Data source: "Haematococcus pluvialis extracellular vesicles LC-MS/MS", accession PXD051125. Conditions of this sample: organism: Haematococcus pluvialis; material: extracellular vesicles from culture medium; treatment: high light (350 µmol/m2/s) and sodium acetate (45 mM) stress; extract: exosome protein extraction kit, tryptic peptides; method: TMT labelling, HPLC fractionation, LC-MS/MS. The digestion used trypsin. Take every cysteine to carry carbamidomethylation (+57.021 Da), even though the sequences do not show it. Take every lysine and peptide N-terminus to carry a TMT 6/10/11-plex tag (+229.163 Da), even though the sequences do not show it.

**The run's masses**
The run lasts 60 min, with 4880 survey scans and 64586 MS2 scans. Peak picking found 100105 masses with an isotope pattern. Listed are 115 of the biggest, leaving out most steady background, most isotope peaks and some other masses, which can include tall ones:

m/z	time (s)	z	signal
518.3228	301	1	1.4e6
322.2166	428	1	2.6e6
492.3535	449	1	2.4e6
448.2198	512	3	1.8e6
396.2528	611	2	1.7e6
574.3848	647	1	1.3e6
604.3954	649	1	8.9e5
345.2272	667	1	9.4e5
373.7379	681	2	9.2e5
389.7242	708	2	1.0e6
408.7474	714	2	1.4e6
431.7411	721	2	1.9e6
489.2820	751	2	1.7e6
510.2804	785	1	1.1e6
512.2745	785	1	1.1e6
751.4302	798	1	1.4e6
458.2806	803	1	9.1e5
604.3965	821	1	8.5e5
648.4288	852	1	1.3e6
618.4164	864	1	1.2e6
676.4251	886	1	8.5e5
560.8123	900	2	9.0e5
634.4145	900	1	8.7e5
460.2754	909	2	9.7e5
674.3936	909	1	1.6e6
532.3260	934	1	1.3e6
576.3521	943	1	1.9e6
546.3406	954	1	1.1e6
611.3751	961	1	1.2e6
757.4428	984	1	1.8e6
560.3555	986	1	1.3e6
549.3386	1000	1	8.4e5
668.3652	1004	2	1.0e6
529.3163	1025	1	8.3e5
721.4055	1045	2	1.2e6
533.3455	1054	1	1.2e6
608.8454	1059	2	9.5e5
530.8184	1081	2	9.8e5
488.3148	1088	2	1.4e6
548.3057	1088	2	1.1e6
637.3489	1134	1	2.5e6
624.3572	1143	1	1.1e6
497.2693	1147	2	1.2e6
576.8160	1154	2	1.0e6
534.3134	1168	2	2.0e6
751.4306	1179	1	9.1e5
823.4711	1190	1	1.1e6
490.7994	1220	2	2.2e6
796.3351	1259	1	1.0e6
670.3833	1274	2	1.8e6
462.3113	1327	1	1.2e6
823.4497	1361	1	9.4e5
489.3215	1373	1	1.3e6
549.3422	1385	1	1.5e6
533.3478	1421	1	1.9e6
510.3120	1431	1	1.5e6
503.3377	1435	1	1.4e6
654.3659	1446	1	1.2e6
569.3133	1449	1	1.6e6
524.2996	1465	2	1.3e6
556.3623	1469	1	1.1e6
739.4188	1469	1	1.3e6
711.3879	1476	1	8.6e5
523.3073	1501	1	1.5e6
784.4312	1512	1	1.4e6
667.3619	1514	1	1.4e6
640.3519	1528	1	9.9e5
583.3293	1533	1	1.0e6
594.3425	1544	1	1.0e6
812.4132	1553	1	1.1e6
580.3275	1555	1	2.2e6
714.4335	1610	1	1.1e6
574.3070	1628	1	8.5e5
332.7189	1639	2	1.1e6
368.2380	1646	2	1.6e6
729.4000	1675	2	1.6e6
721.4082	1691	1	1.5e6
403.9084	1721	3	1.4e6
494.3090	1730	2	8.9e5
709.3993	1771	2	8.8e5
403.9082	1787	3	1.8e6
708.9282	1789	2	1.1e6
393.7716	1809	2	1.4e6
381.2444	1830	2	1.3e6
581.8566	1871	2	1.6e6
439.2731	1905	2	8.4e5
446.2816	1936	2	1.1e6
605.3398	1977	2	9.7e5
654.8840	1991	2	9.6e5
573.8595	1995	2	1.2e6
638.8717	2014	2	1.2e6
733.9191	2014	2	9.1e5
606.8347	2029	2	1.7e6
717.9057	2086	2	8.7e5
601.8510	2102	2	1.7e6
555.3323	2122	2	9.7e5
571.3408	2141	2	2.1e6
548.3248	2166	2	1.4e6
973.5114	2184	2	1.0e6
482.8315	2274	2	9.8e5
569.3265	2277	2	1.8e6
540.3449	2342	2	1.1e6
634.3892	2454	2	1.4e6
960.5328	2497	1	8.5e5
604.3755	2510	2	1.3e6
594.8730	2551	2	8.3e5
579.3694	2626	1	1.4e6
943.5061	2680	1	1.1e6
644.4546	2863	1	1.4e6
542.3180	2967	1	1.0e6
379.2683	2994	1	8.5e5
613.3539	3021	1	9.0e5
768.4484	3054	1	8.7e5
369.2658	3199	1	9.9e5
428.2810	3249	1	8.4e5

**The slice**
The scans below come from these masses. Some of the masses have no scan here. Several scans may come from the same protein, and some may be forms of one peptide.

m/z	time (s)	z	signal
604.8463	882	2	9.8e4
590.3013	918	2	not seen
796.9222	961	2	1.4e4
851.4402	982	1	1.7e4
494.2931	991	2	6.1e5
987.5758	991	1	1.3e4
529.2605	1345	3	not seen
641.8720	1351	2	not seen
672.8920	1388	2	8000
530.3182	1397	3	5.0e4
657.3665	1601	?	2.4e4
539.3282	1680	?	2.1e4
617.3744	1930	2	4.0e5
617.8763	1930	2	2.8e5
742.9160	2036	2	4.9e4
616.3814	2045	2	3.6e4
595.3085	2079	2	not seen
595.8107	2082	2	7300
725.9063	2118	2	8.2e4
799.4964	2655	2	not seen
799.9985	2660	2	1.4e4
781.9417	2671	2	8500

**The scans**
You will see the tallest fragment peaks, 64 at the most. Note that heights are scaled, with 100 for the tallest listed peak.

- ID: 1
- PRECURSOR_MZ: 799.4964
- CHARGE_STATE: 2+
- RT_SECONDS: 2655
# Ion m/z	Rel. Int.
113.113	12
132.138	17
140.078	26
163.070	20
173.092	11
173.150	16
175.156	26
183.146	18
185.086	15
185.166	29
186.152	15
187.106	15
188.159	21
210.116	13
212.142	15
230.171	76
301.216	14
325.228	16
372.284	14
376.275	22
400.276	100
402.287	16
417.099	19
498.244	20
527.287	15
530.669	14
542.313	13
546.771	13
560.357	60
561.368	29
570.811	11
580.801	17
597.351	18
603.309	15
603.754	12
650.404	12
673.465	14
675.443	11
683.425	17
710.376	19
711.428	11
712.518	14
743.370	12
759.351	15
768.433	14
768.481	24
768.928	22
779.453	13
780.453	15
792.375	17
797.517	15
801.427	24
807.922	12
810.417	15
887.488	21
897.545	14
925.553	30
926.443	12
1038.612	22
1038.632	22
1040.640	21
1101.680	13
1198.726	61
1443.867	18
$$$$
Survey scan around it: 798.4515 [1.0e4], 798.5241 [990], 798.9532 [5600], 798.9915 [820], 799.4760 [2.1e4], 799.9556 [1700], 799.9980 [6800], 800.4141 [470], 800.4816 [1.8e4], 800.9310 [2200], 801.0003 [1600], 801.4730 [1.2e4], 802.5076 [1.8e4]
Explained peaks:
m/z 230.17: tag ion
m/z 372.28: a2
m/z 376.28: y1
m/z 400.28: b2
m/z 560.36: y3
m/z 683.43: b5
m/z 897.55: y6-H2O
m/z 925.55: b7
m/z 1038.63: b8
m/z 1101.68: y8
m/z 1198.73: y9
Putative IDs:
* AVPSVLEIPSK | 99%
Source protein: V-type proton ATPase subunit F (HaLaN_16817, A0A699ZCG3, Haematococcus lacustris)

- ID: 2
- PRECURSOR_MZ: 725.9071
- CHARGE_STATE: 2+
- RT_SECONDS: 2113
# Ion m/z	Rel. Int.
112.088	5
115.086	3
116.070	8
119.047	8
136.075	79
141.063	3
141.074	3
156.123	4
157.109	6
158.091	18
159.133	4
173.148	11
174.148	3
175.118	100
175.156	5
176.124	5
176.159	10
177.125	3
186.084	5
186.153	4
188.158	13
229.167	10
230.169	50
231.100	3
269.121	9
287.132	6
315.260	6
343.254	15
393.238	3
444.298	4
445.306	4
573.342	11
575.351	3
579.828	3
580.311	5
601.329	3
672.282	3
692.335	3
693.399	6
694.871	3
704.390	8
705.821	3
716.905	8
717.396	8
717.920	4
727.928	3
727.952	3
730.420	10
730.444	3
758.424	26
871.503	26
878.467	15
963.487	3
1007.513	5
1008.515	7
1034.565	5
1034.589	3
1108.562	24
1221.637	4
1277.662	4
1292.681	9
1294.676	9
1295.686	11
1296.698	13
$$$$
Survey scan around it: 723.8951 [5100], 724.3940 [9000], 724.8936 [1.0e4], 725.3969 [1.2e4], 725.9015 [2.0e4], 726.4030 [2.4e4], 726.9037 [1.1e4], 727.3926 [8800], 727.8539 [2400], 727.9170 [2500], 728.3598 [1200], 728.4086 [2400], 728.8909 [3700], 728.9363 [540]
Explained peaks:
m/z 112.09: immonium R-NH3
m/z 136.08: immonium Y
m/z 157.11: y1-H2O
m/z 158.09: y1-NH3
m/z 175.12: y1
m/z 176.12: y1 isotope
m/z 230.17: tag ion
m/z 287.13: y2-NH3
m/z 315.26: a1
m/z 343.25: b1
m/z 444.30: b2
m/z 573.34: b3
m/z 580.31: y4
m/z 693.40: y5
m/z 716.91: parent-H2O²⁺
m/z 717.40: parent-NH3²⁺
m/z 758.42: b5
m/z 871.50: b6
m/z 878.47: y7
m/z 1007.51: y8
m/z 1034.57: b7
m/z 1108.56: y9
Putative IDs:
* ITEGQIYIER | 99%
Source protein: Vacuolar proton pump subunit B (HaLaN_25609, A0A6A0A3P2, Haematococcus lacustris)

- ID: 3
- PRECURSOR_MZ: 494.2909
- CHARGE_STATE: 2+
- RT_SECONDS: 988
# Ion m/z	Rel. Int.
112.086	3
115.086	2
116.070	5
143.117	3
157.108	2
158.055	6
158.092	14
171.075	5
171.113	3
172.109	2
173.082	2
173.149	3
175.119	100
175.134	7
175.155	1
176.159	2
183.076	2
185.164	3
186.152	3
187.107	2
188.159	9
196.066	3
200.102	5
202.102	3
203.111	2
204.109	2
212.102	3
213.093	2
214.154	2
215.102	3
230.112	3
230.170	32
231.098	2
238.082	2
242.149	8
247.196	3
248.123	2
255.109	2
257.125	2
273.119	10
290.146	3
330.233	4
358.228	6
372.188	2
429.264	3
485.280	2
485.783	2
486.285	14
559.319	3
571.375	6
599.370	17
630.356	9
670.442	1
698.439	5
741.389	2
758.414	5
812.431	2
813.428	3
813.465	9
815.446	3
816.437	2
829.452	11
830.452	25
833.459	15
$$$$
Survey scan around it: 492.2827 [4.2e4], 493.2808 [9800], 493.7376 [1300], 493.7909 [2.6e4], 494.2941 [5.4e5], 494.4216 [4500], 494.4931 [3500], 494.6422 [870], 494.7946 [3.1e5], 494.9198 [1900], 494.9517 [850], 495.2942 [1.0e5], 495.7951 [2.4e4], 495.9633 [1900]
Explained peaks:
m/z 112.09: immonium R-NH3
m/z 143.12: internal-GL-CO
m/z 157.11: y1-H2O
m/z 158.09: y1-NH3
m/z 171.11: internal-GL
m/z 175.12: y1
m/z 187.11: internal-VD-CO
m/z 215.10: internal-VD
m/z 230.17: tag ion
m/z 242.15: internal-AGL
m/z 273.12: y2-NH3
m/z 290.15: y2
m/z 330.23: a1
m/z 358.23: b1
m/z 372.19: y3-NH3
m/z 429.26: b2
m/z 485.78: parent-NH3²⁺
m/z 486.29: b3
m/z 559.32: y5
m/z 571.38: a4
m/z 599.37: b4
m/z 630.36: y6
m/z 670.44: a5
m/z 698.44: b5
m/z 813.47: b6
Putative IDs:
* QAGLVDR | 99%
Source protein: Vacuolar proton pump subunit B (HaLaN_25609, A0A6A0A3P2, Haematococcus lacustris)

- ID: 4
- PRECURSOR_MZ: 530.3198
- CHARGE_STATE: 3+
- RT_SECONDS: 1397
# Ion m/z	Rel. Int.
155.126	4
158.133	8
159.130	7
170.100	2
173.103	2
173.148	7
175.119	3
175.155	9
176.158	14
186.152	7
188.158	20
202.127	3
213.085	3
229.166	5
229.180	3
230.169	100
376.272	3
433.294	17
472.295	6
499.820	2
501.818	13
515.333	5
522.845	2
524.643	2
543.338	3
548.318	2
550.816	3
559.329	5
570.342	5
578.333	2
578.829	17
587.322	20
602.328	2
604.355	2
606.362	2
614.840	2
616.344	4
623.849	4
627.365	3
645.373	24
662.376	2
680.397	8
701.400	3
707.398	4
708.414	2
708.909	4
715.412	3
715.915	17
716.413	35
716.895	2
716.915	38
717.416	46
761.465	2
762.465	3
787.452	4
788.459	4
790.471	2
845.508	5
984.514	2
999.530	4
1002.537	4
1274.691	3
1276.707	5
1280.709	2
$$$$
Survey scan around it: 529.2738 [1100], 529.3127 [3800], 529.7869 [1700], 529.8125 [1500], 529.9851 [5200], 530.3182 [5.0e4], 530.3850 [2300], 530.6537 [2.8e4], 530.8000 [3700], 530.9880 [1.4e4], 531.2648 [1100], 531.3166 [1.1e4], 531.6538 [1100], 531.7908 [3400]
Explained peaks:
m/z 230.17: tag ion
m/z 376.27: y1
m/z 433.29: y2
m/z 472.30: b2
m/z 501.82: y5²⁺
m/z 524.64: parent-NH3³⁺
m/z 548.32: y3
m/z 550.82: y6-NH3²⁺
m/z 559.33: y6²⁺
m/z 570.34: internal-DKP
m/z 578.83: b6²⁺
m/z 587.32: b3
m/z 602.33: internal-EDK
m/z 614.84: y7-H2O²⁺
m/z 623.85: y7²⁺
m/z 627.37: y4-H2O
m/z 645.37: y4
Putative IDs:
* LEDKPDGK | 99%
Source protein: tRNA-synt_1e domain-containing protein (HaLaN_30902, A0A6A0AFV0, Haematococcus lacustris)

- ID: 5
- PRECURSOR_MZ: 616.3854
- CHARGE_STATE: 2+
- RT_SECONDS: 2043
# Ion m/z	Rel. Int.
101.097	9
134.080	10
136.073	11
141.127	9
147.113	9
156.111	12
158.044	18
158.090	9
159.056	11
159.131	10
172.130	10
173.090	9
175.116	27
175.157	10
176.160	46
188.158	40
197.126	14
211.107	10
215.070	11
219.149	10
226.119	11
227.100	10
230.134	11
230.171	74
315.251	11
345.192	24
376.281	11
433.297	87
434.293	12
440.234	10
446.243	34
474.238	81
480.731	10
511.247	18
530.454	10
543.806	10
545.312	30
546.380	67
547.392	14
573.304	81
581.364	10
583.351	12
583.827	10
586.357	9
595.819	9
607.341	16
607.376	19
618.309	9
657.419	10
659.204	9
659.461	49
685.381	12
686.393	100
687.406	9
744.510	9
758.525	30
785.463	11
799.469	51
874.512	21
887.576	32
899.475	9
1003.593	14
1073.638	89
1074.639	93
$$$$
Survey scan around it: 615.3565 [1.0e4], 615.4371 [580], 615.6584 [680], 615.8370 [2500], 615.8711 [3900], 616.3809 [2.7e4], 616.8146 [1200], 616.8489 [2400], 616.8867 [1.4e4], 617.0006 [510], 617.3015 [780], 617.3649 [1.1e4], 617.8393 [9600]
Explained peaks:
m/z 230.17: tag ion
m/z 345.19: b1
m/z 376.28: y1
m/z 433.30: y2
m/z 446.24: a2
m/z 474.24: b2
m/z 545.31: a3
m/z 546.38: y3
m/z 573.30: b3
m/z 607.38: parent-H2O²⁺
m/z 659.46: y4
m/z 686.39: b4
m/z 758.53: y5
m/z 799.47: b5
m/z 887.58: y6
Putative IDs:
* DEVILGK | 99%
Source protein: TauD domain-containing protein (HaLaN_09540, A0A699YWN2, Haematococcus lacustris)

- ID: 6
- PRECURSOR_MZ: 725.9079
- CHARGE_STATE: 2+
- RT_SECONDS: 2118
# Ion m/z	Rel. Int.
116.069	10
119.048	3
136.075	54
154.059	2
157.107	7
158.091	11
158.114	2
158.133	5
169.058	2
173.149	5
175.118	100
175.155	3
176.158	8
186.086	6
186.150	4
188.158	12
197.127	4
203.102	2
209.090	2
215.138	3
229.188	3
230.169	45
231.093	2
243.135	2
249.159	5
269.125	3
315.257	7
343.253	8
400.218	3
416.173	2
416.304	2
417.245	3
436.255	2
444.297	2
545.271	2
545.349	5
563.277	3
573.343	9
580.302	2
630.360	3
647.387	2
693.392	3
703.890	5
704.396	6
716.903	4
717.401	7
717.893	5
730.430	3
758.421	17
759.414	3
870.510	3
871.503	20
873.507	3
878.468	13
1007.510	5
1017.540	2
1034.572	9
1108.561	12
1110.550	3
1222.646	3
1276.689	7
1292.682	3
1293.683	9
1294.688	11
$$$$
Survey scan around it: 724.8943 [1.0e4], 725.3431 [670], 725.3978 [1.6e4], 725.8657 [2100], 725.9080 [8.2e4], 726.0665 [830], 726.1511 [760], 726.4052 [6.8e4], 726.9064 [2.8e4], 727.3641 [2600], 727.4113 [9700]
The same precursor as scan 2 and at about the same time. Shared peaks include scan 2's b6, b7, y1, y4, y5, y7, y8 and y9.
Explained peaks:
m/z 136.08: immonium Y
m/z 157.11: y1-H2O
m/z 158.09: y1-NH3
m/z 175.12: y1
m/z 186.09: internal-GQ
m/z 215.14: internal-IE-CO
m/z 230.17: tag ion
m/z 243.14: internal-IE
m/z 315.26: a1
m/z 343.25: b1
m/z 400.22: y3-NH3
m/z 416.17: internal-TEGQ
m/z 416.30: a2
m/z 417.25: y3
m/z 444.30: b2
m/z 545.35: a3
m/z 563.28: y4-NH3
m/z 573.34: b3
m/z 580.30: y4
m/z 630.36: b4
m/z 693.39: y5
m/z 716.90: parent-H2O²⁺
m/z 717.40: parent-NH3²⁺
m/z 730.43: a5
m/z 758.42: b5
m/z 871.50: b6
m/z 878.47: y7
m/z 1007.51: y8
m/z 1017.54: b7-NH3
m/z 1034.57: b7
m/z 1108.56: y9
m/z 1276.69: b9
Putative IDs:
* ITEGQIYIER | 99%
Source protein: Vacuolar proton pump subunit B (HaLaN_25609, A0A6A0A3P2, Haematococcus lacustris)

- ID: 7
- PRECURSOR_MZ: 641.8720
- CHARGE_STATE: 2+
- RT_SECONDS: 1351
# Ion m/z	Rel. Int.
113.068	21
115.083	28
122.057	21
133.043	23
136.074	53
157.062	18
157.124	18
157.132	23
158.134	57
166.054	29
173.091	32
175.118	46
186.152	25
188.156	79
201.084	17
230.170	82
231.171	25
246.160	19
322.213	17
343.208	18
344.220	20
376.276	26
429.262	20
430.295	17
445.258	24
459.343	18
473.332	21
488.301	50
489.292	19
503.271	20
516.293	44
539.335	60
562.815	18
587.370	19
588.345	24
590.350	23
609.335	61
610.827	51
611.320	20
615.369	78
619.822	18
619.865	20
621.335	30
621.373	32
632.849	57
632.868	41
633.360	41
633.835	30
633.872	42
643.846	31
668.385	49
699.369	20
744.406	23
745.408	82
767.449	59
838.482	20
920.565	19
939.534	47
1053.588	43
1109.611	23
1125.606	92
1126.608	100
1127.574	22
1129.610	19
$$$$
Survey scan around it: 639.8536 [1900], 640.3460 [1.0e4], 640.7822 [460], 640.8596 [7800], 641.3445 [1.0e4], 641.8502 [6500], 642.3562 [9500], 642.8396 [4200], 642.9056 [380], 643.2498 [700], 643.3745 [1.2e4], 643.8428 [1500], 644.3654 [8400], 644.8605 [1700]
Explained peaks:
m/z 136.07: immonium Y
m/z 230.17: tag ion
m/z 344.22: b1
m/z 376.28: y1
m/z 445.26: b2
m/z 488.30: a3
m/z 516.29: b3
m/z 539.34: y2
m/z 587.37: a4
m/z 615.37: b4
m/z 632.87: parent-H2O²⁺
m/z 633.36: parent-NH3²⁺
m/z 668.39: y3
m/z 744.41: b5
m/z 767.45: y4
m/z 838.48: y5
m/z 939.53: y6
Putative IDs:
* NTAVEYK | 99%
Source protein: Uncharacterized protein (HaLaN_14803, A0A699Z901, Haematococcus lacustris)

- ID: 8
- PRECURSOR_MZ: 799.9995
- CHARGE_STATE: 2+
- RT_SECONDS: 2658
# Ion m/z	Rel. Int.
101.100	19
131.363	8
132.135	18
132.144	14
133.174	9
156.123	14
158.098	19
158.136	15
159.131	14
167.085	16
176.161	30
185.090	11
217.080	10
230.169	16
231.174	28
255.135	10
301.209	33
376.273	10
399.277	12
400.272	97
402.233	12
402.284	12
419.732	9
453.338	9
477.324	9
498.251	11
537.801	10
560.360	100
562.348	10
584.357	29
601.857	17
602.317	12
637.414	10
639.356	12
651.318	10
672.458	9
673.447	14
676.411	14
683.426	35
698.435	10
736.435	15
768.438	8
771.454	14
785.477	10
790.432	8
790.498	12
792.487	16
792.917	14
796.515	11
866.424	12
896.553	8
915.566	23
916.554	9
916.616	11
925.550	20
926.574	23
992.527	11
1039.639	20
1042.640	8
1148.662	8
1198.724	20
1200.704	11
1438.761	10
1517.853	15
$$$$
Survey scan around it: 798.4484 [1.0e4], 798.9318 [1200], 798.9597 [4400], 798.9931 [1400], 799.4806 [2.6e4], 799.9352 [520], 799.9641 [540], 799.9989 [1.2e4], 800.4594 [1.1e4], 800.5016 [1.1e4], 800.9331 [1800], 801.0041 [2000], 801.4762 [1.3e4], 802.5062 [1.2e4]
Explained peaks:
m/z 230.17: tag ion
m/z 301.21: b1
m/z 376.27: y1
m/z 400.27: b2
m/z 560.36: y3
m/z 584.36: b4
m/z 673.45: y4
m/z 683.43: b5
m/z 790.50: parent-H2O²⁺
m/z 796.52: b6
m/z 915.57: y6
m/z 925.55: b7
m/z 1198.72: y9
Putative IDs:
* AVPSVLEIPSK isolated at M+1 | 99%
Source protein: V-type proton ATPase subunit F (HaLaN_16817, A0A699ZCG3, Haematococcus lacustris)

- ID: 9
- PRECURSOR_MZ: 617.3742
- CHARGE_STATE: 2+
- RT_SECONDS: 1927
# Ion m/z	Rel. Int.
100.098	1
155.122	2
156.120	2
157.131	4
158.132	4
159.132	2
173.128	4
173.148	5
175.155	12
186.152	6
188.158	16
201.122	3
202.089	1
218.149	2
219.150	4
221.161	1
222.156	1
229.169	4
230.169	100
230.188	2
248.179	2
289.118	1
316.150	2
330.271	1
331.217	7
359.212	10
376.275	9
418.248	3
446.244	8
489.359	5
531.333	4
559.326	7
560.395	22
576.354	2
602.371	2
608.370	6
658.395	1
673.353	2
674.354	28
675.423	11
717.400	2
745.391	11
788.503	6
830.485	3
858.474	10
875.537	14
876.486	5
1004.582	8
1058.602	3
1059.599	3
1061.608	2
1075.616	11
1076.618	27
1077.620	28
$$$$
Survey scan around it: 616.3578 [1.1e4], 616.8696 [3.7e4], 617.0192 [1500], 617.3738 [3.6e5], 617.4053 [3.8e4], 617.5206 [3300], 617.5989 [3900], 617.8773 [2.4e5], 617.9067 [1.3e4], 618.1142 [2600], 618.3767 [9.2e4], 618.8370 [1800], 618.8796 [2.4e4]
Explained peaks:
m/z 230.17: tag ion
m/z 316.15: internal-SID
m/z 331.22: a1
m/z 359.21: b1
m/z 376.28: y1
m/z 418.25: a2
m/z 446.24: b2
m/z 489.36: y2
m/z 531.33: a3
m/z 559.33: b3
m/z 560.40: y3
m/z 608.37: parent-H2O²⁺
m/z 658.40: y4-NH3
m/z 674.35: b4
m/z 675.42: y4
m/z 717.40: a5
m/z 745.39: b5
m/z 788.50: y5
m/z 830.49: a6
m/z 858.47: b6
m/z 875.54: y6
Putative IDs:
* ESIDALK | 90%
Source protein: Uncharacterized protein (HaLaN_30369, A0A6A0AH26, Haematococcus lacustris)

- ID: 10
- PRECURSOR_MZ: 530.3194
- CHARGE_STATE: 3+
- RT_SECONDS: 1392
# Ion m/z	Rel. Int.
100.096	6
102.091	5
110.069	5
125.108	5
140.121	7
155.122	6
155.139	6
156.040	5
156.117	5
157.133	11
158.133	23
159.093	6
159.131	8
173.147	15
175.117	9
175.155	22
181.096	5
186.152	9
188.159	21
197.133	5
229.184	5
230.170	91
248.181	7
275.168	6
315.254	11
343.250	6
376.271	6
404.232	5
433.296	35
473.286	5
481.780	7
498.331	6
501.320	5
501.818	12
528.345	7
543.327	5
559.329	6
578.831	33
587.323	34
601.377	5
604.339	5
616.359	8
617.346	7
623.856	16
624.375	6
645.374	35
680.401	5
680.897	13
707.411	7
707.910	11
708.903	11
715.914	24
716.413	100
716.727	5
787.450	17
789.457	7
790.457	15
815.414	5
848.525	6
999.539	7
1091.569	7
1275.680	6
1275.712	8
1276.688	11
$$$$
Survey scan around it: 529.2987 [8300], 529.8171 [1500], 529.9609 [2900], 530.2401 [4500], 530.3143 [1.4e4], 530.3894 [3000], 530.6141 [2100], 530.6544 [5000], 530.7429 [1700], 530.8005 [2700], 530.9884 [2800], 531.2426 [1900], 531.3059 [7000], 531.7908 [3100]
The same precursor as scan 4 and at about the same time. Recurring here: scan 4's b3, b6²⁺, y1, y2, y4, y5²⁺, y6²⁺ and y7²⁺.
Explained peaks:
m/z 230.17: tag ion
m/z 315.25: a1
m/z 343.25: b1
m/z 376.27: y1
m/z 433.30: y2
m/z 501.82: y5²⁺
m/z 559.33: y6²⁺
m/z 578.83: b6²⁺
m/z 587.32: b3
m/z 623.86: y7²⁺
m/z 645.37: y4
Putative IDs:
* LEDKPDGK | 99%
Source protein: tRNA-synt_1e domain-containing protein (HaLaN_30902, A0A6A0AFV0, Haematococcus lacustris)

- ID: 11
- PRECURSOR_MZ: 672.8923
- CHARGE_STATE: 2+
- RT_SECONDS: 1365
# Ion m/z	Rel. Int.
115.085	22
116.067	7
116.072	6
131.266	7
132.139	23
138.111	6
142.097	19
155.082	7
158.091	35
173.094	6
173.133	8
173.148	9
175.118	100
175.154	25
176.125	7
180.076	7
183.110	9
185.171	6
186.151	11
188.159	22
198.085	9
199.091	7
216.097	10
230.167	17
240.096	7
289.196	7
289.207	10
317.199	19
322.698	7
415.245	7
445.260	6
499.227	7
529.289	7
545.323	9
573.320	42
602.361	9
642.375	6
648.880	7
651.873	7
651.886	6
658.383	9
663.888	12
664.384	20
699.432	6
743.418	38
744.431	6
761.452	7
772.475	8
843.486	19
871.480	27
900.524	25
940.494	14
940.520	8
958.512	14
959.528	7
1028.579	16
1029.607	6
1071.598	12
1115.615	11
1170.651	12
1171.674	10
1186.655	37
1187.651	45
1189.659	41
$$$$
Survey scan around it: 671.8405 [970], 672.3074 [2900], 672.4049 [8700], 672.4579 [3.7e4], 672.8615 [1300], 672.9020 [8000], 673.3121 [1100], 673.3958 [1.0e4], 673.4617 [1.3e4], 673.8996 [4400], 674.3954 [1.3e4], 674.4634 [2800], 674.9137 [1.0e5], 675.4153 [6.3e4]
Explained peaks:
m/z 158.09: y1-NH3
m/z 175.12: y1
m/z 198.09: internal-QS-H2O
m/z 216.10: internal-QS
m/z 289.21: a1
m/z 317.20: b1
m/z 445.26: b2
m/z 545.32: a3
m/z 573.32: b3
m/z 602.36: y5
m/z 663.89: parent-H2O²⁺
m/z 664.38: parent-NH3²⁺
m/z 743.42: b5
m/z 772.48: y7
m/z 843.49: a6
m/z 871.48: b6
m/z 900.52: y8
m/z 940.49: b7-H2O
m/z 958.51: b7
m/z 1028.58: y9
m/z 1071.60: b8
m/z 1170.65: b9
Putative IDs:
* SQQVAQSIVR | 99%
Source protein: Ketoreductase domain-containing protein (HaLaN_25694, A0A6A0A473, Haematococcus lacustris)

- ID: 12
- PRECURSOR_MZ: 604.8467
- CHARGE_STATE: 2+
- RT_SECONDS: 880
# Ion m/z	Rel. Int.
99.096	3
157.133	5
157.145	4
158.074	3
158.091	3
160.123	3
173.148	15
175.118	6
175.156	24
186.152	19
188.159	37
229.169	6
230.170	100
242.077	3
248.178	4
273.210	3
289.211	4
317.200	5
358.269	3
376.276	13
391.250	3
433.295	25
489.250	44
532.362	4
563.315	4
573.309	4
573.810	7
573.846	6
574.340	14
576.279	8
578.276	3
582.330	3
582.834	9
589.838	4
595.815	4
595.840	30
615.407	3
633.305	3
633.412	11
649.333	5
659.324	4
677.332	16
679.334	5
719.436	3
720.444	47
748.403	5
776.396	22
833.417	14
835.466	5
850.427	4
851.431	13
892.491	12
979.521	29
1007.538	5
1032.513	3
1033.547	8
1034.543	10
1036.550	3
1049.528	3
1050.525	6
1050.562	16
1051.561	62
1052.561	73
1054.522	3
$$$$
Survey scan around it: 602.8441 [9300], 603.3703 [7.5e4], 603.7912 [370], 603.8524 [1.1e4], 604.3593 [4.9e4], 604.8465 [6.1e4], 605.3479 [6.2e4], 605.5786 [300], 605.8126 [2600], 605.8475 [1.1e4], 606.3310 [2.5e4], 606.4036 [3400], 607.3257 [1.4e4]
Explained peaks:
m/z 230.17: tag ion
m/z 289.21: a1
m/z 317.20: b1
m/z 376.28: y1
m/z 433.30: y2
m/z 489.25: b3
m/z 532.36: y3
m/z 576.28: b4
m/z 595.84: parent-H2O²⁺
m/z 615.41: y4-H2O
m/z 633.41: y4
m/z 649.33: a5
m/z 659.32: b5-H2O
m/z 677.33: b5
m/z 720.44: y5
m/z 748.40: a6
m/z 776.40: b6
m/z 833.42: b7
m/z 835.47: y6
m/z 892.49: y7
Putative IDs:
* SGDSTVGK | 99%
Source protein: Uncharacterized protein (HaLaN_14803, A0A699Z901, Haematococcus lacustris)

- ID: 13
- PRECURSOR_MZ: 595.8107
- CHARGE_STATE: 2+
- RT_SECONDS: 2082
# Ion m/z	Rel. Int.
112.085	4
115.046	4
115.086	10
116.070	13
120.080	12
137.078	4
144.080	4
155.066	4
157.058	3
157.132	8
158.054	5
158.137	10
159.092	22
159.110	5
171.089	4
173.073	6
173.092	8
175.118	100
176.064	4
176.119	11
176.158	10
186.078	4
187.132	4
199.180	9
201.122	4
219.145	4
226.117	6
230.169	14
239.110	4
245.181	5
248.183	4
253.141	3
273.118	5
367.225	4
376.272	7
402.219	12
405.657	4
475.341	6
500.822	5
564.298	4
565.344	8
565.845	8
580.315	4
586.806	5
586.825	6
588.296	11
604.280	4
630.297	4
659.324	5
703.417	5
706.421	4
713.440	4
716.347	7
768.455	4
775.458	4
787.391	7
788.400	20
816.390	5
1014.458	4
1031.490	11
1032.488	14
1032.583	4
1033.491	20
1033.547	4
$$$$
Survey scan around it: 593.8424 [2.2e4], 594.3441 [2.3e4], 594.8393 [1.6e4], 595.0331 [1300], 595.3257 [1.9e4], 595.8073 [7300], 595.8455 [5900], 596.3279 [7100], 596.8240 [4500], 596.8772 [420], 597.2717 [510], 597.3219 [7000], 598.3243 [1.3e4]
Explained peaks:
m/z 112.09: immonium R-NH3
m/z 159.09: immonium W
m/z 175.12: y1
m/z 230.17: tag ion
m/z 273.12: y2-NH3
m/z 402.22: b2
m/z 586.81: parent-NH3²⁺
m/z 588.30: b3
m/z 659.32: b4
m/z 716.35: b5
m/z 787.39: b6
m/z 788.40: y7
Putative IDs:
* GDWAGALDR isolated at M+1 | 99%
Source protein: UBA domain-containing protein (HaLaN_07525, A0A699YYT8, Haematococcus lacustris)

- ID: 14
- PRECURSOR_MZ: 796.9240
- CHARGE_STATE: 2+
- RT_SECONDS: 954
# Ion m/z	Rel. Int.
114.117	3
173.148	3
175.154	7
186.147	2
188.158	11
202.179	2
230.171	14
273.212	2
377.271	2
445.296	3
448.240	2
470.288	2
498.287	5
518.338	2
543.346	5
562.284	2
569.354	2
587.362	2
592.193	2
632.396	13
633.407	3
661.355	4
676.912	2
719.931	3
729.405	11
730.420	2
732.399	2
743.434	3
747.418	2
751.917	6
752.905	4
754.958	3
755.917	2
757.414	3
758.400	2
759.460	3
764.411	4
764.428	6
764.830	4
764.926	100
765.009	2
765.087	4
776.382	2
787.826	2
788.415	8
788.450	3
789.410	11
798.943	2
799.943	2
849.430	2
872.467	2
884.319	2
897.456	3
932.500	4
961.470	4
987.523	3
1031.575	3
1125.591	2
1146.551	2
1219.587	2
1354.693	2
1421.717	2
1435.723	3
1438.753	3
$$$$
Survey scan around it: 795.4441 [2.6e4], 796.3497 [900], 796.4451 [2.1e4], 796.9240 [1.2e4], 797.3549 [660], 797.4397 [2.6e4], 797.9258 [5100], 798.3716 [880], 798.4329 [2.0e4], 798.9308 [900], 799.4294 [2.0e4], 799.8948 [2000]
Explained peaks:
m/z 230.17: tag ion
m/z 273.21: a1
m/z 448.24: b2
m/z 498.29: b3-CH4SO
m/z 562.28: b3
m/z 632.40: y4
m/z 661.36: b4
m/z 729.41: y5-H2O
m/z 747.42: y5
m/z 764.93: parent-CH4SO²⁺
m/z 788.42: parent-NH3²⁺
m/z 932.50: y7
m/z 961.47: b7
m/z 1031.58: y8
m/z 1146.55: b9
Putative IDs:
* AM[+15.9949]NVNADNAAK | 99%
Source protein: GST N-terminal domain-containing protein (HaLaN_09902, A0A699YXH6, Haematococcus lacustris)

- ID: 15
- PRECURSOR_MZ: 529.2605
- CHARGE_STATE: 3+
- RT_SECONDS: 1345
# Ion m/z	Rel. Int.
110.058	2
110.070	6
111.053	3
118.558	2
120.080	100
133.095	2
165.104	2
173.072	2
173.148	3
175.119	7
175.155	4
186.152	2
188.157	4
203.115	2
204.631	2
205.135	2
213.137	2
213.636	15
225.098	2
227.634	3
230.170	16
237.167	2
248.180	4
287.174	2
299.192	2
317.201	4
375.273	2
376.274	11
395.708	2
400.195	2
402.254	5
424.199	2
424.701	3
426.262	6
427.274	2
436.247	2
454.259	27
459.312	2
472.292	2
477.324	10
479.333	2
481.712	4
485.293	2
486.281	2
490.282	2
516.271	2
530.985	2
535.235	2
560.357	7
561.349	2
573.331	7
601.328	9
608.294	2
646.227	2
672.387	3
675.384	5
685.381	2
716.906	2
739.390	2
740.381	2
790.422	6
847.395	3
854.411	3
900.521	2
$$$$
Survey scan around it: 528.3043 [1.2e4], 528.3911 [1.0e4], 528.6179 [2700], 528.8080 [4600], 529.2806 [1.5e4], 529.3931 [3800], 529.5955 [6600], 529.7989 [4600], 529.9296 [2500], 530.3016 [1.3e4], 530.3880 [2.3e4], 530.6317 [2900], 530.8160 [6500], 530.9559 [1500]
Explained peaks:
m/z 110.07: immonium H
m/z 120.08: immonium F
m/z 227.63: b2²⁺
m/z 230.17: tag ion
m/z 317.20: b1
m/z 376.27: y1
m/z 424.20: b5²⁺
m/z 426.26: a2
m/z 436.25: b2-H2O
m/z 454.26: b2
m/z 459.31: y2-H2O
m/z 477.32: y2
m/z 481.71: b6²⁺
m/z 560.36: y3-CH4SO
m/z 573.33: a3
m/z 601.33: b3
m/z 675.38: y4-CH4SO
m/z 739.39: y4
m/z 847.40: b5
m/z 854.41: y5
Putative IDs:
* SHFMDDM[+15.9949]TK | 99%
Source protein: Uncharacterized protein (HaLaN_30369, A0A6A0AH26, Haematococcus lacustris)

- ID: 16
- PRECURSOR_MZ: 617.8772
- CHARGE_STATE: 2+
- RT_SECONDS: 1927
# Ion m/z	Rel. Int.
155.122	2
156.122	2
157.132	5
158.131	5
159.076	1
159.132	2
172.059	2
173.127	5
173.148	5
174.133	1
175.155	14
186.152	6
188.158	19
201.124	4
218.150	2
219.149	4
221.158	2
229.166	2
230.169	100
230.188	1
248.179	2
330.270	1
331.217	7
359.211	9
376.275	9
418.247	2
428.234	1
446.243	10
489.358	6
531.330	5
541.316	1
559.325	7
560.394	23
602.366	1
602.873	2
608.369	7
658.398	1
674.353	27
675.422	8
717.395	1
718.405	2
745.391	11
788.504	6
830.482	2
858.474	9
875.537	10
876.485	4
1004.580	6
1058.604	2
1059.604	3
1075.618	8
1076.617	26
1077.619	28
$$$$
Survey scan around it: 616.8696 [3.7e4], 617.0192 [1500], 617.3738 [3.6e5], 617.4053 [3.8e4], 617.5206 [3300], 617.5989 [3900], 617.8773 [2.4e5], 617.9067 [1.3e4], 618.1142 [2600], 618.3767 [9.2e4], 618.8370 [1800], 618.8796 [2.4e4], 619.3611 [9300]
Explained peaks:
m/z 230.17: tag ion
m/z 331.22: a1
m/z 359.21: b1
m/z 376.28: y1
m/z 418.25: a2
m/z 428.23: b2-H2O
m/z 446.24: b2
m/z 489.36: y2
m/z 531.33: a3
m/z 541.32: b3-H2O
m/z 559.33: b3
m/z 560.39: y3
m/z 608.37: parent-H2O²⁺
m/z 658.40: y4-NH3
m/z 674.35: b4
m/z 675.42: y4
m/z 717.40: a5
m/z 745.39: b5
m/z 788.50: y5
m/z 830.48: a6
m/z 858.47: b6
m/z 875.54: y6
Putative IDs:
* ESIDALK isolated at M+1 | 99%
Source protein: Uncharacterized protein (HaLaN_30369, A0A6A0AH26, Haematococcus lacustris)

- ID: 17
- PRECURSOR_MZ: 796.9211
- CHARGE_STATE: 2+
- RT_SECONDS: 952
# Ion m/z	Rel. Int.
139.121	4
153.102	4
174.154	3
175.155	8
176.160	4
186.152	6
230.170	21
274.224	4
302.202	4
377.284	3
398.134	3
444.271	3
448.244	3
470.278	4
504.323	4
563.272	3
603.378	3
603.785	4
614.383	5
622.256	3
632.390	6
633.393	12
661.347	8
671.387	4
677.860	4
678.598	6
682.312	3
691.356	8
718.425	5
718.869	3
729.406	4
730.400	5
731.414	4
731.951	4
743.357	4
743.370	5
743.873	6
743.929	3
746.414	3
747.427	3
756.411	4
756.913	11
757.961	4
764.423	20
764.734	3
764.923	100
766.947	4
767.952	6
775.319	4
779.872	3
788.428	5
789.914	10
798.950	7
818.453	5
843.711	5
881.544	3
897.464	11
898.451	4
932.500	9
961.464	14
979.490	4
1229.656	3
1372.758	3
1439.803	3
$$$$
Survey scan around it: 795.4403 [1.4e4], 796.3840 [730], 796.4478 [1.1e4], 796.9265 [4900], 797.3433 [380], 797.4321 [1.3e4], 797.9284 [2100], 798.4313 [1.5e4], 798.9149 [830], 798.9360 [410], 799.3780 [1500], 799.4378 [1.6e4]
The same precursor as scan 14 and at about the same time. The peaks in common include scan 14's b2, b4, b7, y4, y5 and y7.
Explained peaks:
m/z 230.17: tag ion
m/z 448.24: b2
m/z 614.38: y4-H2O
m/z 632.39: y4
m/z 661.35: b4
m/z 729.41: y5-H2O
m/z 730.40: y5-NH3
m/z 747.43: y5
m/z 788.43: parent-NH3²⁺
m/z 818.45: y6
m/z 897.46: b7-CH4SO
m/z 932.50: y7
m/z 961.46: b7
Putative IDs:
* AM[+15.9949]NVNADNAAK | 90%
Source protein: GST N-terminal domain-containing protein (HaLaN_09902, A0A699YXH6, Haematococcus lacustris)

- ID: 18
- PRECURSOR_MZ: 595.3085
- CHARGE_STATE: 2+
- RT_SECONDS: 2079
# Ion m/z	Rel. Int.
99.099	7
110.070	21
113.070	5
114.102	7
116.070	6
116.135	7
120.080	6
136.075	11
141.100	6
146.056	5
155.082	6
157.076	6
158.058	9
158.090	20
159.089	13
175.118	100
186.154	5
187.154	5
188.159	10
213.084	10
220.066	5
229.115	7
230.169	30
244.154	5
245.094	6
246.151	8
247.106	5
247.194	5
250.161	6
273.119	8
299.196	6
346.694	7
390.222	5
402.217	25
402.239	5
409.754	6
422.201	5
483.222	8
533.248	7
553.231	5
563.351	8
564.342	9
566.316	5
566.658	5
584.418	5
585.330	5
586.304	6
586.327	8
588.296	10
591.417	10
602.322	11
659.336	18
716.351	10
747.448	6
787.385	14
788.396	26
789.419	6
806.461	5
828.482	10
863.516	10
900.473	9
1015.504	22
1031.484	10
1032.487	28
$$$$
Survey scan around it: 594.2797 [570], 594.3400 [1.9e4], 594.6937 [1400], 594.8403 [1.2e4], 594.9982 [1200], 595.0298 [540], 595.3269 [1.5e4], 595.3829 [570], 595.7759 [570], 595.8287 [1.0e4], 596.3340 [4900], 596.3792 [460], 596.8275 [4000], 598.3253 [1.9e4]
Explained peaks:
m/z 158.09: y1-NH3
m/z 159.09: immonium W
m/z 175.12: y1
m/z 229.12: internal-LD
m/z 230.17: tag ion
m/z 273.12: y2-NH3
m/z 402.22: b2
m/z 586.30: parent-H2O²⁺
m/z 588.30: b3
m/z 602.32: y6
m/z 659.34: b4
m/z 716.35: b5
m/z 787.39: b6
m/z 788.40: y7
m/z 900.47: b7
m/z 1015.50: b8
Putative IDs:
* GDWAGALDR | 99%
Source protein: UBA domain-containing protein (HaLaN_07525, A0A699YYT8, Haematococcus lacustris)

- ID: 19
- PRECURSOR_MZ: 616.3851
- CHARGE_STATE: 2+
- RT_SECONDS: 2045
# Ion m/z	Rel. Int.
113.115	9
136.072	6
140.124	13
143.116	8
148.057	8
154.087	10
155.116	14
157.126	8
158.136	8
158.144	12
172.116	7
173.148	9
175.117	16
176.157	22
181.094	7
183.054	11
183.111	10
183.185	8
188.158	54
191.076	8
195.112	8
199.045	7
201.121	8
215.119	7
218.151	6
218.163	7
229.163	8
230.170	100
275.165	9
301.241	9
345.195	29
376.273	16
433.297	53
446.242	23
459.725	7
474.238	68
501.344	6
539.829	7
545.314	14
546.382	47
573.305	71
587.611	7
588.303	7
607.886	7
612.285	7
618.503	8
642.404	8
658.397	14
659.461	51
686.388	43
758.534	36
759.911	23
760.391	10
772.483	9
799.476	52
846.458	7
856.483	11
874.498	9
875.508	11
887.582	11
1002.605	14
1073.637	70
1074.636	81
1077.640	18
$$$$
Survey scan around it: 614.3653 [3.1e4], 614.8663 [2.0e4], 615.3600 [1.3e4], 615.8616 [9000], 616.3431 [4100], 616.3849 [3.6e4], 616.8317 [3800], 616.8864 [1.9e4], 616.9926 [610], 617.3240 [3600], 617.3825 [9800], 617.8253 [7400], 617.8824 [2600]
Same precursor as scan 5 and at about the same time. Shared peaks include scan 5's b4, b5, y1, y2, y3, y4, y5 and y6.
Explained peaks:
m/z 230.17: tag ion
m/z 345.20: b1
m/z 376.27: y1
m/z 433.30: y2
m/z 446.24: a2
m/z 474.24: b2
m/z 545.31: a3
m/z 546.38: y3
m/z 573.31: b3
m/z 658.40: a4
m/z 659.46: y4
m/z 686.39: b4
m/z 758.53: y5
m/z 799.48: b5
m/z 856.48: b6
m/z 887.58: y6
Putative IDs:
* DEVILGK | 99%
Source protein: TauD domain-containing protein (HaLaN_09540, A0A699YWN2, Haematococcus lacustris)

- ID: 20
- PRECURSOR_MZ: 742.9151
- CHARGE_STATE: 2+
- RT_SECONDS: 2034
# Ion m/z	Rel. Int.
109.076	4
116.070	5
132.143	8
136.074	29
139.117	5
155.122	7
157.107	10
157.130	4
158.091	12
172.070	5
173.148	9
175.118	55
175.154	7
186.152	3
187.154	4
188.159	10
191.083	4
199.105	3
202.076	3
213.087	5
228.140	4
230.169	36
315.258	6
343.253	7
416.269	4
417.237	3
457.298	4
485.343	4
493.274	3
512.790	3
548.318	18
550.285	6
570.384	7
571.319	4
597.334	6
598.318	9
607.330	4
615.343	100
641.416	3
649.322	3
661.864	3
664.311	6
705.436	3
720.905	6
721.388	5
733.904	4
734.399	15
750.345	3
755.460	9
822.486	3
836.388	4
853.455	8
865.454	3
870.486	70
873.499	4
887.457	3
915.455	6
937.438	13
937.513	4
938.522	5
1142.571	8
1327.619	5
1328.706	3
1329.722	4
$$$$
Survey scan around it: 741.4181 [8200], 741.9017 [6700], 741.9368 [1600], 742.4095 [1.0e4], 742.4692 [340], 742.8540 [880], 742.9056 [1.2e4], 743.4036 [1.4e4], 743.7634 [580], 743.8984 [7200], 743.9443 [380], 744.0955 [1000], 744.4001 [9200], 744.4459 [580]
Explained peaks:
m/z 157.11: y1-H2O
m/z 158.09: y1-NH3
m/z 175.12: y1
m/z 213.09: internal-DP
m/z 230.17: tag ion
m/z 315.26: a1
m/z 343.25: b1
m/z 417.24: y3
m/z 457.30: b2
m/z 570.38: b3
m/z 597.33: y5-H2O
m/z 598.32: y5-NH3
m/z 615.34: y5
m/z 641.42: b4
m/z 733.90: parent-H2O²⁺
m/z 734.40: parent-NH3²⁺
m/z 755.46: b5
m/z 853.46: b6-NH3
m/z 870.49: b6
m/z 915.46: y8
m/z 1142.57: y10
Putative IDs:
* LNLANDPTIER | 99%
Source protein: Vacuolar proton pump subunit B (HaLaN_25609, A0A6A0A3P2, Haematococcus lacustris)

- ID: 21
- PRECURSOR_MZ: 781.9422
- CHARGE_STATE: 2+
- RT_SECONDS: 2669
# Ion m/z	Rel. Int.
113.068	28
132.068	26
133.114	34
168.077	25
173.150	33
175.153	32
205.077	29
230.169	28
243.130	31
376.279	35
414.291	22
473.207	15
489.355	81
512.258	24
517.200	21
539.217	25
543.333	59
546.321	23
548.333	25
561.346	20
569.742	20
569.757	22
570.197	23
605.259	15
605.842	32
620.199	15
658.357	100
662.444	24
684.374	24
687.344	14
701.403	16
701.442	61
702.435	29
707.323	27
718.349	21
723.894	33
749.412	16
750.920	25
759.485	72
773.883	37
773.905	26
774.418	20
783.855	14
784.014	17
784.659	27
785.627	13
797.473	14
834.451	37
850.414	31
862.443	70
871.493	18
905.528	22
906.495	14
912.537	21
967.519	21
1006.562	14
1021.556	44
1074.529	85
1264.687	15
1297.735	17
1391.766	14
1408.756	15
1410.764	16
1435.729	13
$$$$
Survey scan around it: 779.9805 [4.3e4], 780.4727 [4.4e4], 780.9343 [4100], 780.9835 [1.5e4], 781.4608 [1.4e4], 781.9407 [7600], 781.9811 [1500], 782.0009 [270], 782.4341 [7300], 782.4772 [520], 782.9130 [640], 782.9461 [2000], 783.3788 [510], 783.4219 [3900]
Explained peaks:
m/z 230.17: tag ion
m/z 376.28: y1
m/z 414.29: b2
m/z 489.36: y2
m/z 543.33: b3
m/z 658.36: b4
m/z 701.44: y4
m/z 834.45: a6
m/z 862.44: b6
m/z 905.53: y6
m/z 1074.53: b8
Putative IDs:
* ALEDGFPDIK | 99%
Source protein: Dynein axonemal assembly factor 5 TPR repeats domain-containing protein (HaLaN_05775, A0A699YLS4, Haematococcus lacustris)

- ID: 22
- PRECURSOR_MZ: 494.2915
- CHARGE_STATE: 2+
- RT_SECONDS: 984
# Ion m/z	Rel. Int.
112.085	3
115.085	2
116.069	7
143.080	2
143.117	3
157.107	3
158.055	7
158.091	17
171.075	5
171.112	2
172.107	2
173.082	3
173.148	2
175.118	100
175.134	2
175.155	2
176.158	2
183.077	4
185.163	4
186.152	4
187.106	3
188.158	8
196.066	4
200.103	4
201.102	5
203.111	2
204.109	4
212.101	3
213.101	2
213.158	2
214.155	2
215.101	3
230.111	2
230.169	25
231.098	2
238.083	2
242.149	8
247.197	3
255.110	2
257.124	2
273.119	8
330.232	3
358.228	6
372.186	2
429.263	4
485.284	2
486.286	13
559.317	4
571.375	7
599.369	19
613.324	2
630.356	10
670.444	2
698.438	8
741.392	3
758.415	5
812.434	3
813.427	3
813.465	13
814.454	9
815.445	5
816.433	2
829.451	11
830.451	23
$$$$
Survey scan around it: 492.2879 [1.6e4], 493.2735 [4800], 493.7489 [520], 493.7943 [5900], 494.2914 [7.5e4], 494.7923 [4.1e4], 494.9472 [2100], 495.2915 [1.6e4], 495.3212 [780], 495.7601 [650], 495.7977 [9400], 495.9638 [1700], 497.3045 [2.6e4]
Same precursor as scan 3 and at about the same time. Recurring here: that scan's b2, b3, b4, b5, b6, y1, y5 and y6.
Explained peaks:
m/z 112.09: immonium R-NH3
m/z 143.12: internal-GL-CO
m/z 157.11: y1-H2O
m/z 158.09: y1-NH3
m/z 171.11: internal-GL
m/z 175.12: y1
m/z 185.16: internal-LV-CO
m/z 187.11: internal-VD-CO
m/z 213.16: internal-LV
m/z 215.10: internal-VD
m/z 230.17: tag ion
m/z 242.15: internal-AGL
m/z 273.12: y2-NH3
m/z 330.23: a1
m/z 358.23: b1
m/z 372.19: y3-NH3
m/z 429.26: b2
m/z 485.28: parent-H2O²⁺
m/z 486.29: b3
m/z 559.32: y5
m/z 571.38: a4
m/z 599.37: b4
m/z 613.32: y6-NH3
m/z 630.36: y6
m/z 670.44: a5
m/z 698.44: b5
m/z 813.47: b6
Putative IDs:
* QAGLVDR | 99%
Source protein: Vacuolar proton pump subunit B (HaLaN_25609, A0A6A0A3P2, Haematococcus lacustris)

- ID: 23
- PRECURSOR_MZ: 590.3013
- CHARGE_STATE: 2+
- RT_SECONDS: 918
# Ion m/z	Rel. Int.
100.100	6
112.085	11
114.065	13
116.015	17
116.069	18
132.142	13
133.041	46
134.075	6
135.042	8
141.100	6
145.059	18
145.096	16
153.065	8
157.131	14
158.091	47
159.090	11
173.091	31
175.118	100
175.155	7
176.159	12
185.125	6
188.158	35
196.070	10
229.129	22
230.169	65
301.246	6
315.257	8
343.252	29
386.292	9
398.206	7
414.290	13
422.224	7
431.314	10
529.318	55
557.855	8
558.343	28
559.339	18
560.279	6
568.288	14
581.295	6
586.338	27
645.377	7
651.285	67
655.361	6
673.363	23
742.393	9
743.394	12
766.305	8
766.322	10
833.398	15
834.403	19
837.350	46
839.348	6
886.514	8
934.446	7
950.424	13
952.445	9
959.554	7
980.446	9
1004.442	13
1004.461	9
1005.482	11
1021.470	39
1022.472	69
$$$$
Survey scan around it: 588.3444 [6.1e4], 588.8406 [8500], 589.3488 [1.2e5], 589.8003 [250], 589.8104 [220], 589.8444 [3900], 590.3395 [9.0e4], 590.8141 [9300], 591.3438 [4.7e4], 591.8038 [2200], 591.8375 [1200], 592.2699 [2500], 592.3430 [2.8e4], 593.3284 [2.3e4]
Explained peaks:
m/z 112.09: immonium R-NH3
m/z 133.04: immonium C(cam)
m/z 145.06: internal-GS
m/z 145.10: internal-TA-CO
m/z 158.09: y1-NH3
m/z 173.09: internal-TA
m/z 175.12: y1
m/z 229.13: y2-NH3
m/z 230.17: tag ion
m/z 315.26: a1
m/z 343.25: b1
m/z 386.29: a2
m/z 414.29: b2
m/z 529.32: b3
m/z 558.34: a4
m/z 581.30: parent-H2O²⁺
m/z 586.34: b4
m/z 645.38: a5
m/z 651.29: y6
m/z 655.36: b5-H2O
m/z 673.36: b5
m/z 833.40: b6
m/z 837.35: y8
m/z 934.45: b7
m/z 1005.48: b8
Putative IDs:
* LADGSCTAR | 99%
Source protein: S1 motif domain-containing protein (HaLaN_24921, A0A6A0A310, Haematococcus lacustris)

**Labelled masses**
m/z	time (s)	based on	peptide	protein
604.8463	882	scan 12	SGDSTVGK	Uncharacterized protein (A0A699Z901)
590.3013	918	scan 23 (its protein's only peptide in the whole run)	LADGSCTAR	S1 motif domain-containing protein (A0A6A0A310) (rests on one peptide)
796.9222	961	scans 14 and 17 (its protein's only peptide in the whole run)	AM[+15.9949]NVNADNAAK	GST N-terminal domain-containing protein (A0A699YXH6) (rests on one peptide)
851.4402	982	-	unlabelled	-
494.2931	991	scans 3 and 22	QAGLVDR	Vacuolar proton pump subunit B (A0A6A0A3P2)
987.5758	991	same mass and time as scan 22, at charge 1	QAGLVDR	Vacuolar proton pump subunit B (A0A6A0A3P2)
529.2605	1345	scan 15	SHFMDDM[+15.9949]TK	Uncharacterized protein (A0A6A0AH26)
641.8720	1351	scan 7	NTAVEYK	Uncharacterized protein (A0A699Z901)
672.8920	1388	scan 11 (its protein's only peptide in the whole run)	SQQVAQSIVR	Ketoreductase domain-containing protein (A0A6A0A473) (rests on one peptide)
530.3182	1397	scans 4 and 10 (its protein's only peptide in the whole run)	LEDKPDGK	tRNA-synt_1e domain-containing protein (A0A6A0AFV0) (rests on one peptide)
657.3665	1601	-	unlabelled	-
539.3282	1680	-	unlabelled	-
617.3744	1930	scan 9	ESIDALK	Uncharacterized protein (A0A6A0AH26)
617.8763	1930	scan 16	ESIDALK isolated at M+1	Uncharacterized protein (A0A6A0AH26)
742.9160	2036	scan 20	LNLANDPTIER	Vacuolar proton pump subunit B (A0A6A0A3P2)
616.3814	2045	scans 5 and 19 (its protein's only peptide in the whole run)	DEVILGK	TauD domain-containing protein (A0A699YWN2) (rests on one peptide)
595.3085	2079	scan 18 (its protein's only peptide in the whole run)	GDWAGALDR	UBA domain-containing protein (A0A699YYT8) (rests on one peptide)
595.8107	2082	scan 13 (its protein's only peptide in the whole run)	GDWAGALDR isolated at M+1	UBA domain-containing protein (A0A699YYT8) (rests on one peptide)
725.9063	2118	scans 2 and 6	ITEGQIYIER	Vacuolar proton pump subunit B (A0A6A0A3P2)
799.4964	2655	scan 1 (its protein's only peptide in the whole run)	AVPSVLEIPSK	V-type proton ATPase subunit F (A0A699ZCG3) (rests on one peptide)
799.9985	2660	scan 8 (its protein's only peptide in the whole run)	AVPSVLEIPSK isolated at M+1	V-type proton ATPase subunit F (A0A699ZCG3) (rests on one peptide)
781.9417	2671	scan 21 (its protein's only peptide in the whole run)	ALEDGFPDIK	Dynein axonemal assembly factor 5 TPR repeats domain-containing protein (A0A699YLS4) (rests on one peptide)

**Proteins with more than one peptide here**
- Scans 2, 3, 6, 20 and 22: 3 peptides of Vacuolar proton pump subunit B (HaLaN_25609, A0A6A0A3P2, Haematococcus lacustris). These scans cover residues 13-19, 75-85 and 186-195 of its 226 residues.
- Scans 7 and 12: 2 peptides of Uncharacterized protein (HaLaN_14803, A0A699Z901, Haematococcus lacustris). These scans cover residues 21-28 and 57-63 of its 232 residues.
- Scans 9, 15 and 16: 2 peptides of Uncharacterized protein (HaLaN_30369, A0A6A0AH26, Haematococcus lacustris). These scans cover residues 28-43 of its 59 residues.